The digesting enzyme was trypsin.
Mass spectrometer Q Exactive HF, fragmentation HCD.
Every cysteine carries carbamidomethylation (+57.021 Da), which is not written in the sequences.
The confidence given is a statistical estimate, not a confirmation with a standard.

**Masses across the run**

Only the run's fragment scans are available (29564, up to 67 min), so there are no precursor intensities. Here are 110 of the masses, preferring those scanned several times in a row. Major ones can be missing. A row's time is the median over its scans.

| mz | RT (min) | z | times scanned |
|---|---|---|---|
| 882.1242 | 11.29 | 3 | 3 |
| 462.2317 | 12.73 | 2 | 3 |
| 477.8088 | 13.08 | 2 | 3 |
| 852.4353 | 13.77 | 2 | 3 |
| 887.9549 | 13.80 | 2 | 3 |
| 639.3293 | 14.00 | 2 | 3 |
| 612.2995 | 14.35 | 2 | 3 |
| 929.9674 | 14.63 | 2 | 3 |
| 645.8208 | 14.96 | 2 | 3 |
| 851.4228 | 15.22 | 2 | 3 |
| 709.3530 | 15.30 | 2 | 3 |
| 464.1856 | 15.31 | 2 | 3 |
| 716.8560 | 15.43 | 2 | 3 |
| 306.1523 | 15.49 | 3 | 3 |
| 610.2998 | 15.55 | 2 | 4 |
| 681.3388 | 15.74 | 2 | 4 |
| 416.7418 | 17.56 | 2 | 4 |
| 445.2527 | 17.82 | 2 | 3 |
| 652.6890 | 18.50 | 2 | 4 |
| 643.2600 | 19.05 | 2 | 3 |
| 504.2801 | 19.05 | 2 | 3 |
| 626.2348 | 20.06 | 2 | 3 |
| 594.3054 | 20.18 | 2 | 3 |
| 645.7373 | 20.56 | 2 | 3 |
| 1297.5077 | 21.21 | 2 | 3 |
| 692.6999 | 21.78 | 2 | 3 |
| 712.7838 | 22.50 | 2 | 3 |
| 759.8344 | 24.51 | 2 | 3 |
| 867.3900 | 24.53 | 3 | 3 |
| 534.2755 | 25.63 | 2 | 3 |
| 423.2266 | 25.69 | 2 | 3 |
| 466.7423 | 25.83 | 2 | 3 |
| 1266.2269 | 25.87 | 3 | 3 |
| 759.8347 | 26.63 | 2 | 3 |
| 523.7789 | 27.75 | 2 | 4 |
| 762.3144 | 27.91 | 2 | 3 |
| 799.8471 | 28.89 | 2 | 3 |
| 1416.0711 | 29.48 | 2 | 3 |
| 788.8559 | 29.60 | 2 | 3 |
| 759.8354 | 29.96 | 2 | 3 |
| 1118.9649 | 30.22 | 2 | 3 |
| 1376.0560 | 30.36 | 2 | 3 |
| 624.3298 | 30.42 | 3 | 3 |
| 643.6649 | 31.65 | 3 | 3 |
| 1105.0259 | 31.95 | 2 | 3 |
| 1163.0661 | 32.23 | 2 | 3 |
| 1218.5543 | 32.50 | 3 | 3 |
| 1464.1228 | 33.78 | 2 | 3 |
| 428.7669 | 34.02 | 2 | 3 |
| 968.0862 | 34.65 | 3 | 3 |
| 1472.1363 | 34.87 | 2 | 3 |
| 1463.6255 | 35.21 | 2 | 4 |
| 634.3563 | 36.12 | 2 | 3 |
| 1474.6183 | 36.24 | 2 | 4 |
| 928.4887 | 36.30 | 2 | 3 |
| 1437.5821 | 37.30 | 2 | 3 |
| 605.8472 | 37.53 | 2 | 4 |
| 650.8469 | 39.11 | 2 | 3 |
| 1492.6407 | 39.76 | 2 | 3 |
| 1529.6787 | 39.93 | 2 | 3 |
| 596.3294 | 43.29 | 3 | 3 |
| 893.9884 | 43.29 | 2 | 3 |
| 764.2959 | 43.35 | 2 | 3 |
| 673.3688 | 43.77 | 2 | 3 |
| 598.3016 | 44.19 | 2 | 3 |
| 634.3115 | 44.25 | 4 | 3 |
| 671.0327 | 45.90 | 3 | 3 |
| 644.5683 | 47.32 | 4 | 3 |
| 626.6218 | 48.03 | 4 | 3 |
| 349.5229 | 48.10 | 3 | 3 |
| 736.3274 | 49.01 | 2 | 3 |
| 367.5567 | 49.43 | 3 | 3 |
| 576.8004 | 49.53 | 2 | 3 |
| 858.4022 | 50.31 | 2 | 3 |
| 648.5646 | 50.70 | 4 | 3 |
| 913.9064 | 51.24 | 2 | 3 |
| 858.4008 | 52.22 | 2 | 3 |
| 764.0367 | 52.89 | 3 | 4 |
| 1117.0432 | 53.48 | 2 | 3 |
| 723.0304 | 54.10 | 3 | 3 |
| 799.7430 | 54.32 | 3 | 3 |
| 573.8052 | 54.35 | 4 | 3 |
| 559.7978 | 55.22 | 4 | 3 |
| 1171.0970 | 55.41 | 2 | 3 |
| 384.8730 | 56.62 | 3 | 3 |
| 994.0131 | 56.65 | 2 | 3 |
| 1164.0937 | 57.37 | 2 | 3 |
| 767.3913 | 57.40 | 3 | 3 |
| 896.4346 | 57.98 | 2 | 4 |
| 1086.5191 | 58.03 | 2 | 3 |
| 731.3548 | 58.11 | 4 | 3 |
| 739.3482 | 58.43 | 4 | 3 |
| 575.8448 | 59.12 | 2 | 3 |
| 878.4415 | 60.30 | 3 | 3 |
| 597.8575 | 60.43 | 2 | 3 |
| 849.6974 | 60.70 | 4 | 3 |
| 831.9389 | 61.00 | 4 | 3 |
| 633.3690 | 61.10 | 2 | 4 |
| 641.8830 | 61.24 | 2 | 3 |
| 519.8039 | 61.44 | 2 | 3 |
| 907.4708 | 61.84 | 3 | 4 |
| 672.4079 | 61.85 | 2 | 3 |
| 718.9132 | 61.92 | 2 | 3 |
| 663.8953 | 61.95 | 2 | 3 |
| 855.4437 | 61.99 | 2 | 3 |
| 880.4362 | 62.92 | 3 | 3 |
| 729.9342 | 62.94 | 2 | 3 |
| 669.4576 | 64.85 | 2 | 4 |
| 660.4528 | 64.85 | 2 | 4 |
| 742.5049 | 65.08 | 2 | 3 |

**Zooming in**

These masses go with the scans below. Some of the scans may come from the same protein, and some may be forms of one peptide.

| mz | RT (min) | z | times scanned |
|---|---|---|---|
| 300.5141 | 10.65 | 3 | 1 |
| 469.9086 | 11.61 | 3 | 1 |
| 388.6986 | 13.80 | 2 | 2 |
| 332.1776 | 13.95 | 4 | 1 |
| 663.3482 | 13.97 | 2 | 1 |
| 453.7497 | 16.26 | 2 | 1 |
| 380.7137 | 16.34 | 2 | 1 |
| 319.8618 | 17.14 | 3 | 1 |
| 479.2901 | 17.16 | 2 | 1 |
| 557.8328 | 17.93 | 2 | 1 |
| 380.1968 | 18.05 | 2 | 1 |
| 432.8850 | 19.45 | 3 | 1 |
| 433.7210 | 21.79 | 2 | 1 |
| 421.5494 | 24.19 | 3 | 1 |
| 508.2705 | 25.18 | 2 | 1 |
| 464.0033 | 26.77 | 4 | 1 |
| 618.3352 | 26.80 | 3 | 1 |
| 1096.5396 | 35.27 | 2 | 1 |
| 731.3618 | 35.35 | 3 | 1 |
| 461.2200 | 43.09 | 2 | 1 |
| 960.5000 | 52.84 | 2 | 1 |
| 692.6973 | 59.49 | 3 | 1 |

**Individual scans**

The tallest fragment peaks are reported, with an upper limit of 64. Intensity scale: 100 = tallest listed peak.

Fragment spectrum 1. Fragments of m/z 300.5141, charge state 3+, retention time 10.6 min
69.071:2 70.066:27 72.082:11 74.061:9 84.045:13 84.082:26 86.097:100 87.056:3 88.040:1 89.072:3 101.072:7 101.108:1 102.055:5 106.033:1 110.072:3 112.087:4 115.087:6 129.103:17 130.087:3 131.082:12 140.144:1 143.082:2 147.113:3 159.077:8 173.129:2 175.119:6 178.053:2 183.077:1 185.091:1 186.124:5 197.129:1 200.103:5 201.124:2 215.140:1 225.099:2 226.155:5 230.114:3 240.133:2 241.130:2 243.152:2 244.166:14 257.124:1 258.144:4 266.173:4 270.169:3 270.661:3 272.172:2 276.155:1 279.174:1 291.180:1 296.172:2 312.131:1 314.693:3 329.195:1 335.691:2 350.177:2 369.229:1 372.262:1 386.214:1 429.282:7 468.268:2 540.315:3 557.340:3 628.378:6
Marked peaks: 147.11 y1, 74.06 y1^2, 244.17 y2, 372.26 y3, 429.28 y4, 557.34 y5, 279.17 y5^2, 628.38 y6, 314.69 y6^2, 201.12 b2, 129.10 y1-H2O, 130.09 y1-NH3, 226.16 y2-H2O, 540.32 y5-NH3, 270.66 y5-NH3^2, 173.13 a2, 115.09 AA-CO internal, 131.08 SA-CO internal, 143.08 AA internal, 159.08 SA internal, 186.12 GK internal, 200.10 AQ internal, 230.11 SAA internal, 257.12 AQG internal, 70.07 imm. P, 84.05 imm. Q-NH3, 84.08 imm. K-NH3, 86.10 imm. L/I, 101.07 imm. Q, 101.11 imm. K
Match: LSAAQGKPK
Certainty: 99%

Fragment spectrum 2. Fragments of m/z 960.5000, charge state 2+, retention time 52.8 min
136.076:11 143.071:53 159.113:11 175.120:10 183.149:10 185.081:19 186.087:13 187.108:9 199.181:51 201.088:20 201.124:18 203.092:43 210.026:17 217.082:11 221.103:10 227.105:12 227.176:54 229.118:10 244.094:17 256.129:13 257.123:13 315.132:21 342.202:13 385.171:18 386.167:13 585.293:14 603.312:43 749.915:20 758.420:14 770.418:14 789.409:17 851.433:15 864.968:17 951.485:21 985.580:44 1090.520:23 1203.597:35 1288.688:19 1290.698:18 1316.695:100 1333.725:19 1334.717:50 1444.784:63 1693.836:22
Marked peaks: 603.31 y6, 985.58 y9, 1334.72 y12, 789.41 y14^2, 227.18 b2, 342.20 b3, 585.29 b5, 1090.52 b9, 1203.60 b10, 1316.70 b11, 1444.78 b12, 758.42 b13^2, 201.09 y2-H2O, 386.17 y4-H2O, 199.18 a2, 1288.69 a11, 951.49 p-NH3^2, 186.09 AN internal, 201.12 LD-CO internal, 229.12 LD internal, 244.09 DQ internal, 315.13 QDA internal, 136.08 imm. Y
Match: LLDQDAYDRLIKANAEA as its M+1 isotope
Certainty: 99%

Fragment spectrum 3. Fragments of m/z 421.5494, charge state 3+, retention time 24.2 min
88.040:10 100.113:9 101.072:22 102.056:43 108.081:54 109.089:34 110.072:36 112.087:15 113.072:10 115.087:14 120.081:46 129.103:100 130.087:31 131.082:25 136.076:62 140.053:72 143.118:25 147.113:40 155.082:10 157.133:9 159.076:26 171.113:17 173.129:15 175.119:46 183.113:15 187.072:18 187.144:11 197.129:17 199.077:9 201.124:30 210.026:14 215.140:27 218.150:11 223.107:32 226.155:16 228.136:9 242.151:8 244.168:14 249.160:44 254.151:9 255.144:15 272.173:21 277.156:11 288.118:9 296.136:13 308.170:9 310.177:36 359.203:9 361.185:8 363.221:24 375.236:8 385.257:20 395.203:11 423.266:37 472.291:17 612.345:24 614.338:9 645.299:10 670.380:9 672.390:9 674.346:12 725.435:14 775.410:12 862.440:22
Marked peaks: 147.11 y1, 218.15 y2, 612.35 y6, 775.41 y7, 862.44 y8, 159.08 b2, 288.12 b3, 129.10 y1-H2O, 130.09 y1-NH3, 201.12 y2-NH3, 131.08 a2, 296.14 SAH internal, 308.17 AHV internal, 395.20 SAHV internal, 102.06 imm. E, 110.07 imm. H, 136.08 imm. Y
Match: TGELSYSAHVAK
Certainty: 99%

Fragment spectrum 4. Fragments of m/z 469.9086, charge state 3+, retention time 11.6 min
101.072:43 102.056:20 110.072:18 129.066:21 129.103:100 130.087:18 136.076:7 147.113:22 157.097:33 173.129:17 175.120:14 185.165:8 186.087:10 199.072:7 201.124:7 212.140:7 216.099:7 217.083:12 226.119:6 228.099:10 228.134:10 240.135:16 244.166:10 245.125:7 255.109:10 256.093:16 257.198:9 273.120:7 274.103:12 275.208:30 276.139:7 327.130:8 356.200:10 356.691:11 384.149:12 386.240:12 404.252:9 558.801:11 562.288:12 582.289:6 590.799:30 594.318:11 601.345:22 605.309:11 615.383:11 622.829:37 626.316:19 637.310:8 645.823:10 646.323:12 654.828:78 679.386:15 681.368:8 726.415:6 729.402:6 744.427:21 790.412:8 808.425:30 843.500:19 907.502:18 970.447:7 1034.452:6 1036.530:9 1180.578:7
Marked peaks: 147.11 y1, 275.21 y2, 404.25 y3, 679.39 y5, 808.43 y6, 907.50 y7, 1036.53 y8, 562.29 y9^2, 590.80 y10^2, 626.32 y11^2, 654.83 y12^2, 157.10 b2, 228.13 b3, 130.09 y1-NH3, 257.20 y2-H2O, 386.24 y3-H2O, 615.38 y5-CH4SO, 744.43 y6-CH4SO, 790.41 y6-H2O, 843.50 y7-CH4SO, 558.80 y10-CH4SO^2, 594.32 y11-CH4SO^2, 622.83 y12-CH4SO^2, 645.82 y12-H2O^2, 582.29 b7-H2O, 129.10 a2, 101.07 GA-CO internal, 129.07 GA internal, 186.09 GAG internal, 199.07 SE-H2O internal, 216.10 AGS internal, 217.08 SE internal, 256.09 GSE-H2O internal, 273.12 GAGS internal, 274.10 GSE internal, 276.14 M(+15.99)K internal, 102.06 imm. E, 646.32 y12-H2O^2 M+1
Match: VGAGSEVEM(+15.99)KEKK
Certainty: 99%

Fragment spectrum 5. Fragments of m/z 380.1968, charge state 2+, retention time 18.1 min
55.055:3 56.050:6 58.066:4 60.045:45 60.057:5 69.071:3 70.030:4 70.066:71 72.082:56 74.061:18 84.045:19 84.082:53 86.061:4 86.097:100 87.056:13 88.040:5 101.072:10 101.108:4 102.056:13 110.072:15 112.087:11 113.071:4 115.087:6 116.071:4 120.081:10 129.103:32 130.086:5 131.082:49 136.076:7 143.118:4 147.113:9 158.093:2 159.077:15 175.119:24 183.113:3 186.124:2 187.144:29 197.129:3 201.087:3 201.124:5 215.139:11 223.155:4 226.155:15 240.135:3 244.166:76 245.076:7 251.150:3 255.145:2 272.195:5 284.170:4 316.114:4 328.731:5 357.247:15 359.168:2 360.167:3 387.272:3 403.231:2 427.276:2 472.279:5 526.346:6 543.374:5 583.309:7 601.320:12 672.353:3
Marked peaks: 147.11 y1, 244.17 y2, 357.25 y3, 472.28 y4, 601.32 y5, 672.35 y6, 159.08 b2, 129.10 y1-H2O, 130.09 y1-NH3, 226.16 y2-H2O, 583.31 y5-H2O, 60.05 a1, 131.08 a2, 201.09 AE internal, 245.08 ED internal, 316.11 AED internal, 70.07 imm. P, 84.05 imm. E-H2O, 84.08 imm. K-NH3, 86.10 imm. L/I, 88.04 imm. D, 101.11 imm. K, 102.06 imm. E
Match: SAEDLPK
Certainty: 99%

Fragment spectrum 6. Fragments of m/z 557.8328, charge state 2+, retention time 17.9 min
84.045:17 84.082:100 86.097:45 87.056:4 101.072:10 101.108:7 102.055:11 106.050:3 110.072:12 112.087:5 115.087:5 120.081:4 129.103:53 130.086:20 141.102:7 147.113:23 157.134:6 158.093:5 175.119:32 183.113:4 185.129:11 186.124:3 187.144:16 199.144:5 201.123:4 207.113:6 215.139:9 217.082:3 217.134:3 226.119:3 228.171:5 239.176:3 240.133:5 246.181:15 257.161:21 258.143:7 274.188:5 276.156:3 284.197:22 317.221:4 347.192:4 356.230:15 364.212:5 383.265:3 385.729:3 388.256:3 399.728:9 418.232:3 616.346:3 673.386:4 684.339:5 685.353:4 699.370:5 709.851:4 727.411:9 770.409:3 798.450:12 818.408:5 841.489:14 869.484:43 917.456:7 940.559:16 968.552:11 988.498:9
Marked peaks: 147.11 y1, 246.18 y2, 317.22 y3, 388.26 y4, 215.14 b2, 727.41 b6, 364.21 b6^2, 798.45 b7, 399.73 b7^2, 869.48 b8, 968.55 b9, 129.10 y1-H2O, 130.09 y1-NH3, 228.17 y2-H2O, 187.14 a2, 841.49 a8, 940.56 a9, 84.05 imm. E-H2O, 84.08 imm. K-NH3, 86.10 imm. L/I, 101.07 imm. Q, 101.11 imm. K, 102.06 imm. E, 112.09 imm. R-NH3
Match: TLVRQEAAVK
Certainty: 99%

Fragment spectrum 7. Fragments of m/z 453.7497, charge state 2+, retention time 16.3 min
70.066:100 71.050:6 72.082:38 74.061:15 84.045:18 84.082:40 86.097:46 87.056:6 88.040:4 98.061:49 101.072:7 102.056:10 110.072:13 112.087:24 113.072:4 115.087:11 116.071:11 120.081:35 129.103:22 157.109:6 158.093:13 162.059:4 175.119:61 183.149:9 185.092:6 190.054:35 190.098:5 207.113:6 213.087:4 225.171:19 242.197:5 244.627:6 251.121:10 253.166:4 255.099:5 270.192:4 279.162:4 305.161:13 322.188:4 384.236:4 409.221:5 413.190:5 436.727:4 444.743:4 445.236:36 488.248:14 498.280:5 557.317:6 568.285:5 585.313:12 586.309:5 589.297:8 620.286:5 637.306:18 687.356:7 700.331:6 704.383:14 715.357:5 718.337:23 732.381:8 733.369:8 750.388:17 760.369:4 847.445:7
Marked peaks: 175.12 y1, 322.19 y2, 409.22 y3, 637.31 y5, 750.39 y6, 270.19 b2, 384.24 b3, 498.28 b4, 585.31 b5, 732.38 b6, 157.11 y1-H2O, 158.09 y1-NH3, 305.16 y2-NH3, 620.29 y5-NH3, 733.37 y6-NH3, 253.17 b2-NH3, 568.29 b5-NH3, 715.36 b6-NH3, 242.20 a2, 557.32 a5, 704.38 a6, 444.74 p-H2O^2, 445.24 p-NH3^2, 86.10 imm. L/I, 87.06 imm. N, 112.09 imm. R-NH3, 120.08 imm. F
Match: RINNSFR
Certainty: 99%

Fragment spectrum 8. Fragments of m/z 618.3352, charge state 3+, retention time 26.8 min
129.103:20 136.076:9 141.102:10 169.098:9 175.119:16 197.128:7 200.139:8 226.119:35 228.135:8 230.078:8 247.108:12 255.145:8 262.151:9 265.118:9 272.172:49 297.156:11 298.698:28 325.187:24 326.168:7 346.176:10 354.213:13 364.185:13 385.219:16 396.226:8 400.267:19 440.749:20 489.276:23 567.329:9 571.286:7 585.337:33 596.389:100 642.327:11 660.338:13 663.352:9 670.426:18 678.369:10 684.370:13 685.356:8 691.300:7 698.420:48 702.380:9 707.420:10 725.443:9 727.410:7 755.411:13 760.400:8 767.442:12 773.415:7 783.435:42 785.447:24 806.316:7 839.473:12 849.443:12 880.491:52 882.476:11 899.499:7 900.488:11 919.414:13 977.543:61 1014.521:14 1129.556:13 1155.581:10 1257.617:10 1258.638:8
Marked peaks: 175.12 y1, 272.17 y2, 400.27 y3, 596.39 y5, 298.70 y5^2, 839.47 y7, 1155.58 y10, 685.36 y12^2, 385.22 b3, 585.34 b5, 698.42 b6, 785.45 b7, 899.50 b8, 1014.52 b9, 1129.56 b10, 1257.62 b11, 255.15 y2-NH3, 707.42 y6-NH3, 354.21 y6-NH3^2, 567.33 b5-H2O, 767.44 b7-H2O, 882.48 b8-NH3, 670.43 a6, 197.13 PV internal, 226.12 QP internal, 230.08 ND internal, 325.19 QPV internal
Match: RVEVTISNDN(+0.98)QPVKPR
Certainty: 60%
Competing matches: RVEVTISNDNQ(+0.98)PVKPR (prob. 40%)
These differ only in where the modification sits.

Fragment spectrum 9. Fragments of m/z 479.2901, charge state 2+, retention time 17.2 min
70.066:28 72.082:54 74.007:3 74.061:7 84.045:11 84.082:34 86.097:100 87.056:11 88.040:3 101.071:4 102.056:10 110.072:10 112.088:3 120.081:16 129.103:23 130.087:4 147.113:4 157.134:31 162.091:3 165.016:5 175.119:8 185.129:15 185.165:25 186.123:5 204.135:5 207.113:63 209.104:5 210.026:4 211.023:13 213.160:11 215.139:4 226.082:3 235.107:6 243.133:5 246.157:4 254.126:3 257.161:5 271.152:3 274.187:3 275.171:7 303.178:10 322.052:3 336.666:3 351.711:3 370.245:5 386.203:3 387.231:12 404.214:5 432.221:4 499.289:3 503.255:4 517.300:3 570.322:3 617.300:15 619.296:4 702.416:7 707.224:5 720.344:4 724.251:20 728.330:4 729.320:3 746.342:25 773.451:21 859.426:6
Marked peaks: 147.11 y1, 204.14 y2, 275.17 y3, 404.21 y4, 517.30 y5, 702.42 y7, 351.71 y7^2, 773.45 y8, 387.23 y8^2, 185.13 b2, 129.10 y1-H2O, 130.09 y1-NH3, 186.12 y2-H2O, 257.16 y3-H2O, 386.20 y4-H2O, 499.29 y5-H2O, 157.13 a2, 370.25 IAGK internal, 84.05 imm. E-H2O, 84.08 imm. K-NH3, 86.10 imm. L/I, 102.06 imm. E
Match: AIAGKIEAGK
Certainty: 99%
Probable co-eluting peptide: VLENAEGAR [z=2] - 175.12 y1, 213.16 b2, 246.16 y2, 303.18 y3, 432.22 y4, 503.26 y5, 617.30 y6, 746.34 y7, 859.43 y8

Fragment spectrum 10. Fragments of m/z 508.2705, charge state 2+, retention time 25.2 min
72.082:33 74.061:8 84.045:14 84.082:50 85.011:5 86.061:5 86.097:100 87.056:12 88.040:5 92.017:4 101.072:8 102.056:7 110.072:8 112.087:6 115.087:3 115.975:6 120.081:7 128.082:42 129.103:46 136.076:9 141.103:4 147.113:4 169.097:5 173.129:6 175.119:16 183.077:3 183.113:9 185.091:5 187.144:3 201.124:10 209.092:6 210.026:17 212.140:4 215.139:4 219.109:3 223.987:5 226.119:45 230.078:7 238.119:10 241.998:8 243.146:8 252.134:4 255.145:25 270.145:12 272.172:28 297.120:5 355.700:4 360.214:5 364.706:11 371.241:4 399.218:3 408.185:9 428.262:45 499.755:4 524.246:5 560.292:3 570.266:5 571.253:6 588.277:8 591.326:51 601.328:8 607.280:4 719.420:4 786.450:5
Marked peaks: 175.12 y1, 272.17 y2, 371.24 y3, 428.26 y4, 591.33 y5, 719.42 y6, 360.21 y6^2, 183.08 b2, 297.12 b3, 588.28 b5, 255.15 y2-NH3, 408.19 b4-NH3, 570.27 b5-H2O, 571.25 b5-NH3, 84.05 a1, 499.76 p-NH3^2, 72.08 imm. V, 84.08 imm. K-NH3, 87.06 imm. N, 101.07 imm. Q, 112.09 imm. R-NH3, 136.08 imm. Y
Match: (-17.03)-QANKYGVPR
Certainty: 99%

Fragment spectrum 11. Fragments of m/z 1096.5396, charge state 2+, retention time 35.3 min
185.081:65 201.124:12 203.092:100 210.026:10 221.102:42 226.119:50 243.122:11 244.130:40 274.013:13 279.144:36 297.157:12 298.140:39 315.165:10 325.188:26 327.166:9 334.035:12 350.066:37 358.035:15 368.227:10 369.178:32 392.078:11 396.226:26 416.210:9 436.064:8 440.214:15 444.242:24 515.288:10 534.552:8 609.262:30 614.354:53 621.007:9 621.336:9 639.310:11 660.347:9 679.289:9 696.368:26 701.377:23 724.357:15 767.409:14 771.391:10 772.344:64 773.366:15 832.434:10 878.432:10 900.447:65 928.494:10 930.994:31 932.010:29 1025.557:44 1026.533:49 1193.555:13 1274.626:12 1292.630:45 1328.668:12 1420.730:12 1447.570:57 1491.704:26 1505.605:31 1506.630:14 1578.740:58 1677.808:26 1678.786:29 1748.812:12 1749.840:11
Marked peaks: 772.34 y8, 900.45 y9, 1491.70 y14, 1578.74 y15, 1677.81 y16, 1748.81 y17, 201.12 b2, 444.24 b4, 515.29 b5, 614.35 b6, 701.38 b7, 1193.56 b11, 1292.63 b12, 1420.73 b13, 298.14 b3-H2O, 1274.63 b12-H2O, 315.17 DKA internal, 369.18 PAEA internal, 440.21 PAEAA internal
Match: VTDKAVSYEEAVKPAEAAQAD
Certainty: 90%

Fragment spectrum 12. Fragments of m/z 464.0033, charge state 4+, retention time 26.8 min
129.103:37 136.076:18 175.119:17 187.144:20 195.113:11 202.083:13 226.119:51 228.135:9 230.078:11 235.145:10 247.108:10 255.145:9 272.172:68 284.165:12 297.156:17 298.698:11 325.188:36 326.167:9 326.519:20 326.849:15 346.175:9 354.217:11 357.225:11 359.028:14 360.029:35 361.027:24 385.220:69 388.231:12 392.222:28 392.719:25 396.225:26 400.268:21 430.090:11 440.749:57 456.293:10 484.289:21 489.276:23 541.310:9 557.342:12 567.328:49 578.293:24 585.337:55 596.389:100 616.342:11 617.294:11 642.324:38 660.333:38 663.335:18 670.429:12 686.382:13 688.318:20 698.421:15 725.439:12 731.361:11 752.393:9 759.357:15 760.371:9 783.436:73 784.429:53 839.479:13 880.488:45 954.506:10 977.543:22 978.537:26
Marked peaks: 175.12 y1, 272.17 y2, 400.27 y3, 596.39 y5, 298.70 y5^2, 725.44 y6, 839.48 y7, 954.51 y8, 578.29 y10^2, 385.22 b3, 484.29 b4, 585.34 b5, 698.42 b6, 255.15 y2-NH3, 567.33 b5-H2O, 284.17 b5-H2O^2, 357.23 a3, 456.29 a4, 557.34 a5, 670.43 a6
Match: RVEVTISNDNQ(+0.98)PVKPR
Certainty: 80%
Competing matches: RVEVTISNDN(+0.98)QPVKPR (prob. 20%)
These differ only in where the modification sits.

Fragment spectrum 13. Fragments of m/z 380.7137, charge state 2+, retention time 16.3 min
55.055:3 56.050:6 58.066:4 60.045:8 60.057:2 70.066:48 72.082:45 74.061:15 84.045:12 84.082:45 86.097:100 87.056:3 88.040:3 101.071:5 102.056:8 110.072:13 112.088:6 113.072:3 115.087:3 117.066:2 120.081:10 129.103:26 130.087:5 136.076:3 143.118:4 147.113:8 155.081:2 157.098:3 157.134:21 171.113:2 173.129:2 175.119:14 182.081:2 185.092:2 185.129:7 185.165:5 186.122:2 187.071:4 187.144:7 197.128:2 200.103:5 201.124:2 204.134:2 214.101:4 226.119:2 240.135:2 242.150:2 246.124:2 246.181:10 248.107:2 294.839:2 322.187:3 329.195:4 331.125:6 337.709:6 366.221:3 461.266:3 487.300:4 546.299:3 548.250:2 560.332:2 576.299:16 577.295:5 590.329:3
Marked peaks: 147.11 y1, 246.18 y2, 576.30 y6, 185.13 b2, 242.15 b3, 129.10 y1-H2O, 130.09 y1-NH3, 157.13 a2, 331.13 GSGE internal, 60.05 imm. S, 72.08 imm. V, 84.05 imm. E-H2O, 84.08 imm. K-NH3, 86.10 imm. L/I, 102.06 imm. E
Match: ALGSGEVK
Certainty: 85%

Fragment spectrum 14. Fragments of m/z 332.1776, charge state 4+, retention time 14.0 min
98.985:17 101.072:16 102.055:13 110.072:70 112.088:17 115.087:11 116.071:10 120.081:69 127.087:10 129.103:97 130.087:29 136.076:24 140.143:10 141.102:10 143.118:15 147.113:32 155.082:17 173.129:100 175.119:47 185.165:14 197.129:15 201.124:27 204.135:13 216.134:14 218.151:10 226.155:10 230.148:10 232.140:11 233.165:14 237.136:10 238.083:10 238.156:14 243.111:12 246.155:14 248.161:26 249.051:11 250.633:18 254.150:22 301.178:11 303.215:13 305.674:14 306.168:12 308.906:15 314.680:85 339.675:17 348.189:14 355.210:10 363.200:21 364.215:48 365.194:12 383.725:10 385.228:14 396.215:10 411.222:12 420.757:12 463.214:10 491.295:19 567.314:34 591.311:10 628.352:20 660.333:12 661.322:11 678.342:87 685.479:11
Marked peaks: 147.11 y1, 303.22 y2, 491.30 y4, 628.35 y5, 314.68 y5^2, 364.22 y6^2, 420.76 y7^2, 243.11 b2, 129.10 y1-H2O, 130.09 y1-NH3, 305.67 y5-H2O^2, 306.17 y5-NH3^2, 355.21 y6-H2O^2, 101.07 imm. Q, 110.07 imm. H, 112.09 imm. R-NH3
Match: NQGDALVHSTRK
Certainty: 99%

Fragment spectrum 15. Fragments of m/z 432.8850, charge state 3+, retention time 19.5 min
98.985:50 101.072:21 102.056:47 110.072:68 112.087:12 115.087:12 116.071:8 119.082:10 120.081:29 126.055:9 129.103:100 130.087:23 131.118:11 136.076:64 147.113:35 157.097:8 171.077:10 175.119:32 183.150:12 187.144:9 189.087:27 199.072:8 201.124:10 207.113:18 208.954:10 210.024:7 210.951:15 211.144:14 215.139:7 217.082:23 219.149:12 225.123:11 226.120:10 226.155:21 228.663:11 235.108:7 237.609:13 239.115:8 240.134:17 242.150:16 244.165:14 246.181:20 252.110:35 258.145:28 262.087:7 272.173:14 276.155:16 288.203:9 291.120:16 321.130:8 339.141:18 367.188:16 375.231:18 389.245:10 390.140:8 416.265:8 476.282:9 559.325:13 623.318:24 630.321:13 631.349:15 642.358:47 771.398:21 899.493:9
Marked peaks: 147.11 y1, 276.16 y2, 375.23 y3, 630.32 b6, 129.10 y1-H2O, 130.09 y1-NH3, 258.15 y2-H2O, 102.06 imm. E, 112.09 imm. R-NH3, 136.08 imm. Y
Match: ASRVSEEYVEK
Certainty: 90%

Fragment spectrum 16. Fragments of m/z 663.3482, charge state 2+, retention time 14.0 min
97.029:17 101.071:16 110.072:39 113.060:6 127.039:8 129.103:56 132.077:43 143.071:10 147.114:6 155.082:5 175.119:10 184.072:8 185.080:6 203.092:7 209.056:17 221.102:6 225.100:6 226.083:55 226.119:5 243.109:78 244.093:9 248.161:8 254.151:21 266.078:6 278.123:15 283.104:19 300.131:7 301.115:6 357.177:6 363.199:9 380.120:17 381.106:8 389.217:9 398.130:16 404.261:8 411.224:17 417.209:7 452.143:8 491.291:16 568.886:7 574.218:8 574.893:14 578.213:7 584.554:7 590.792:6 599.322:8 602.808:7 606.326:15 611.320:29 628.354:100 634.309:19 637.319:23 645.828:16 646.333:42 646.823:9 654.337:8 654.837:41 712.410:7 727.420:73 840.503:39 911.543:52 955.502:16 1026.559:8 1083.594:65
The same neutral mass as scan 14, in a different charge state and at about the same time. Shared peaks include that scan's b2, y1, y4 and y5.
Marked peaks: 147.11 y1, 404.26 y3, 491.29 y4, 628.35 y5, 727.42 y6, 840.50 y7, 911.54 y8, 1026.56 y9, 1083.59 y10, 606.33 y11^2, 243.11 b2, 300.13 b3, 129.10 y1-H2O, 611.32 y5-NH3, 225.10 b2-H2O, 226.08 b2-NH3, 283.10 b3-NH3, 398.13 b4-NH3, 654.34 p-H2O^2, 654.84 p-NH3^2, 244.09 GDA internal, 301.12 QGD internal, 357.18 GDAL internal, 101.07 imm. Q, 110.07 imm. H
Match: NQGDALVHSTRK
Certainty: 99%

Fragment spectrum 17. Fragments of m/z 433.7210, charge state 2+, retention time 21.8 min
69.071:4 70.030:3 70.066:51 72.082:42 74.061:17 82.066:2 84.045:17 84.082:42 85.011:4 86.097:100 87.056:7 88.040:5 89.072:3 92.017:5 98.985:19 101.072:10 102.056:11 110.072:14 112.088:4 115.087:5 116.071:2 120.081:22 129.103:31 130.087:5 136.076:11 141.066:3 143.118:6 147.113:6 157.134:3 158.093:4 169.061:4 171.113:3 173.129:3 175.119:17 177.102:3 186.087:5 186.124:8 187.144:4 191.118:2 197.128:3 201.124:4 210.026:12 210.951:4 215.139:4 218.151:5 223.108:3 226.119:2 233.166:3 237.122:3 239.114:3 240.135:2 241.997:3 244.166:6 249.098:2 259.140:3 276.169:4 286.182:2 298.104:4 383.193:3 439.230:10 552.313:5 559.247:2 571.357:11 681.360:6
Marked peaks: 175.12 y1, 276.17 y2, 439.23 y3, 552.31 y4, 681.36 y5, 186.09 b2, 259.14 y2-NH3, 169.06 b2-NH3, 298.10 b3-NH3, 158.09 a2, 74.06 imm. T, 84.05 imm. E-H2O, 86.10 imm. L/I, 87.06 imm. N, 102.06 imm. E, 112.09 imm. R-NH3, 136.08 imm. Y
Match: ANELYTR
Certainty: 98%

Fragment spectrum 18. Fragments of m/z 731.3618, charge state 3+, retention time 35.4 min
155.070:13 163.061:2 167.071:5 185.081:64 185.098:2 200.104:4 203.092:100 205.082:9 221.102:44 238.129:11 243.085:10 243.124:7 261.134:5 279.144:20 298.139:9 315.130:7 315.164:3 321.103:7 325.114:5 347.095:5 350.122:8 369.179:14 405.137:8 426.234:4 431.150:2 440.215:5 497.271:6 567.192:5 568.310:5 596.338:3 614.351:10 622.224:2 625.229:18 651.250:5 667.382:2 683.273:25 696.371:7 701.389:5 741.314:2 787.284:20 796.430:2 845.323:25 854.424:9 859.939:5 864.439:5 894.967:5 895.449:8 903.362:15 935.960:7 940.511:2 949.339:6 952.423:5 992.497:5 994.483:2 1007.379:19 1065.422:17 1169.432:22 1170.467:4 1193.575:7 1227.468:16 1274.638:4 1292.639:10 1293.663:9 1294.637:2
Same neutral mass as scan 11, at another charge and at about the same time. Shared peaks include scan 11's b6, b7, b11 and b12.
Marked peaks: 205.08 y2, 614.35 b6, 701.39 b7, 864.44 b8, 1193.58 b11, 1292.64 b12, 894.97 b17^2, 994.48 b19^2, 315.13 y3-H2O, 298.14 b3-H2O, 426.23 b4-H2O, 497.27 b5-H2O, 596.34 b6-H2O, 1274.64 b12-H2O
Match: VTDKAVSYEEAVKPAEAAQAD
Certainty: 90%

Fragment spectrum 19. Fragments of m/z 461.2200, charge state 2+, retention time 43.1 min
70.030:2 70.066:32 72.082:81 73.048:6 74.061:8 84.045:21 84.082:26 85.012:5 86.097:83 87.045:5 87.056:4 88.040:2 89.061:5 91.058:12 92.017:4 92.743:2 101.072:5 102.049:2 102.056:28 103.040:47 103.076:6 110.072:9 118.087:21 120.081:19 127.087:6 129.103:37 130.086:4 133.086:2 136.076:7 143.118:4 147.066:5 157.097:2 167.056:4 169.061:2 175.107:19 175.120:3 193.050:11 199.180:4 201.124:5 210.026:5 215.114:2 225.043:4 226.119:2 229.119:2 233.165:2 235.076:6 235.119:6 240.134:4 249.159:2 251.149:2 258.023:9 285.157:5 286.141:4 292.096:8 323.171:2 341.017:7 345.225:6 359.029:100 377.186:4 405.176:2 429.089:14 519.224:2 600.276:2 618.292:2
Marked peaks: 118.09 y1, 175.11 y2, 235.08 b2, 292.10 b3, 405.18 b4, 519.22 b5, 618.29 b6, 157.10 y2-H2O, 286.14 y3-H2O, 600.28 b6-H2O, 377.19 a4, 285.16 GLN internal, 72.08 imm. V, 84.05 imm. E-H2O, 86.10 imm. L/I, 87.06 imm. N, 102.06 imm. E
Match: SM(+15.99)GLNVEGV
Certainty: 99%

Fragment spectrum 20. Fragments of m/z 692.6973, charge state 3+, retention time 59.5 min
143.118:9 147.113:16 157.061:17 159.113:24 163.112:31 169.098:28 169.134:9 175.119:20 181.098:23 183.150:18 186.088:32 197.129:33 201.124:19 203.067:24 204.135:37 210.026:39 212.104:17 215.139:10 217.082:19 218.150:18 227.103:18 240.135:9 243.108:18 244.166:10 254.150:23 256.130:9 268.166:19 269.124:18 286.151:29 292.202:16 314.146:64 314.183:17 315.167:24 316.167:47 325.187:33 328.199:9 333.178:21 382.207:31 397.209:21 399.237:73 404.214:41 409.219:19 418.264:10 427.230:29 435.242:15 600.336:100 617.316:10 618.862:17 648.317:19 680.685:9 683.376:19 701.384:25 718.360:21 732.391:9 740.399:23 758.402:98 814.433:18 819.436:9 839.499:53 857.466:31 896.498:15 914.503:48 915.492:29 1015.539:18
Marked peaks: 147.11 y1, 204.14 y2, 333.18 y3, 404.21 y4, 600.34 y6, 701.38 y7, 758.40 y8, 857.47 y9, 914.50 y10, 1015.54 y11, 186.09 b3, 314.15 b5, 427.23 b6, 315.17 y3-H2O, 683.38 y7-H2O, 740.40 y8-H2O, 409.22 b6-H2O, 286.15 a5, 399.24 a6, 169.10 PA internal, 169.13 PV-CO internal, 197.13 PV internal, 243.11 GGAG internal, 256.13 GTP internal, 268.17 GIP internal, 316.17 PAF internal, 397.21 PVAE internal
Match: AGGAGIPAFFTATGVGTPVAEGK
Certainty: 99%

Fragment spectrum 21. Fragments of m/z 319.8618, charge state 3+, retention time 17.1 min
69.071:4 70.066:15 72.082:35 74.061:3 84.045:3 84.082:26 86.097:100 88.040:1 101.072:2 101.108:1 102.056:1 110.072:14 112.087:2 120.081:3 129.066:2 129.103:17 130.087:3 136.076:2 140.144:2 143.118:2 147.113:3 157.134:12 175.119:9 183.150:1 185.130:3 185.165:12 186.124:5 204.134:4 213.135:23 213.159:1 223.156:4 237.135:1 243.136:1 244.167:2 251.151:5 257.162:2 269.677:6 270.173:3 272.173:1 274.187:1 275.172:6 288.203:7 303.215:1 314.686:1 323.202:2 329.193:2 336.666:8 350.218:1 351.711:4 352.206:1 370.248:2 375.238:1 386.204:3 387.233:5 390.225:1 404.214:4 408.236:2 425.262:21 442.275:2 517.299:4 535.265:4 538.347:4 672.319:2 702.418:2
Same neutral mass as scan 9, in a different charge state and at about the same time. Shared peaks include that scan's y1, y2, y3, y4, y5, y7, y7^2 and y8^2.
Marked peaks: 147.11 y1, 74.06 y1^2, 204.13 y2, 275.17 y3, 404.21 y4, 517.30 y5, 323.20 y6^2, 702.42 y7, 351.71 y7^2, 387.23 y8^2, 185.13 b2, 129.10 y1-H2O, 130.09 y1-NH3, 186.12 y2-H2O, 257.16 y3-H2O, 386.20 y4-H2O, 314.69 y6-NH3^2, 157.13 a2, 370.25 IAGK internal, 84.05 imm. E-H2O, 84.08 imm. K-NH3, 86.10 imm. L/I, 101.11 imm. K, 102.06 imm. E
Match: AIAGKIEAGK
Certainty: 99%

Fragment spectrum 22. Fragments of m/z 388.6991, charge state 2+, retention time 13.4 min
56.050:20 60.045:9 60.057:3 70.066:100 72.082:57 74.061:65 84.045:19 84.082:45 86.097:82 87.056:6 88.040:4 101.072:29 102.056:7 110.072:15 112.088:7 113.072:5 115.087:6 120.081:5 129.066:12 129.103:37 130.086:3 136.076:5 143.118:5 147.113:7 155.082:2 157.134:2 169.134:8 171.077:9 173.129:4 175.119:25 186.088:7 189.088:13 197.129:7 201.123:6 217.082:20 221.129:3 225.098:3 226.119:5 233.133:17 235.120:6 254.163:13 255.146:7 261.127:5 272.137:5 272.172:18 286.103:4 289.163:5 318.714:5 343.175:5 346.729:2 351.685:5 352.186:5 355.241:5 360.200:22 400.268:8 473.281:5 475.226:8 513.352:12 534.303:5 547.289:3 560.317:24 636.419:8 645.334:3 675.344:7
Marked peaks: 175.12 y1, 289.16 y2, 360.20 y3, 473.28 y4, 560.32 y5, 675.34 y6, 217.08 b2, 272.14 y2-NH3, 343.18 y3-NH3, 286.10 b3-H2O, 74.06 a1, 189.09 a2, 60.05 imm. S, 86.10 imm. L/I, 87.06 imm. N, 88.04 imm. D, 112.09 imm. R-NH3
Match: TDSLANR
Certainty: 95%

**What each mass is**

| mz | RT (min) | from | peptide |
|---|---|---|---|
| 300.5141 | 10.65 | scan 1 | LSAAQGKPK |
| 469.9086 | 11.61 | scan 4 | VGAGSEVEM(+15.99)KEKK |
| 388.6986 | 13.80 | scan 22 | TDSLANR |
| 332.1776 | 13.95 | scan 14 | NQGDALVHSTRK |
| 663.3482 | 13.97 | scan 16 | NQGDALVHSTRK |
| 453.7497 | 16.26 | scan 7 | RINNSFR |
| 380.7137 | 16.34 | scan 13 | ALGSGEVK |
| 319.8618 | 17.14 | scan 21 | AIAGKIEAGK |
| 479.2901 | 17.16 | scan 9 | AIAGKIEAGK |
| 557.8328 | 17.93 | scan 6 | TLVRQEAAVK |
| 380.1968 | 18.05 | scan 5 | SAEDLPK |
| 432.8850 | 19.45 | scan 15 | ASRVSEEYVEK |
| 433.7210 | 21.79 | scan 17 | ANELYTR |
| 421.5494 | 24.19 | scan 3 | TGELSYSAHVAK |
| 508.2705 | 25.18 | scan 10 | (-17.03)-QANKYGVPR |
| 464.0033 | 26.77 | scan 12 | RVEVTISNDNQ(+0.98)PVKPR (site uncertain) |
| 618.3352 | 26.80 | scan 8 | RVEVTISNDN(+0.98)QPVKPR (site uncertain) |
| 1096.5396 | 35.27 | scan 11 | VTDKAVSYEEAVKPAEAAQAD |
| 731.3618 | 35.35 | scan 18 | VTDKAVSYEEAVKPAEAAQAD |
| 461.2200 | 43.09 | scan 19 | SM(+15.99)GLNVEGV |
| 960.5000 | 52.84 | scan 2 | LLDQDAYDRLIKANAEA as its M+1 isotope |
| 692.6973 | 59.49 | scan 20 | AGGAGIPAFFTATGVGTPVAEGK |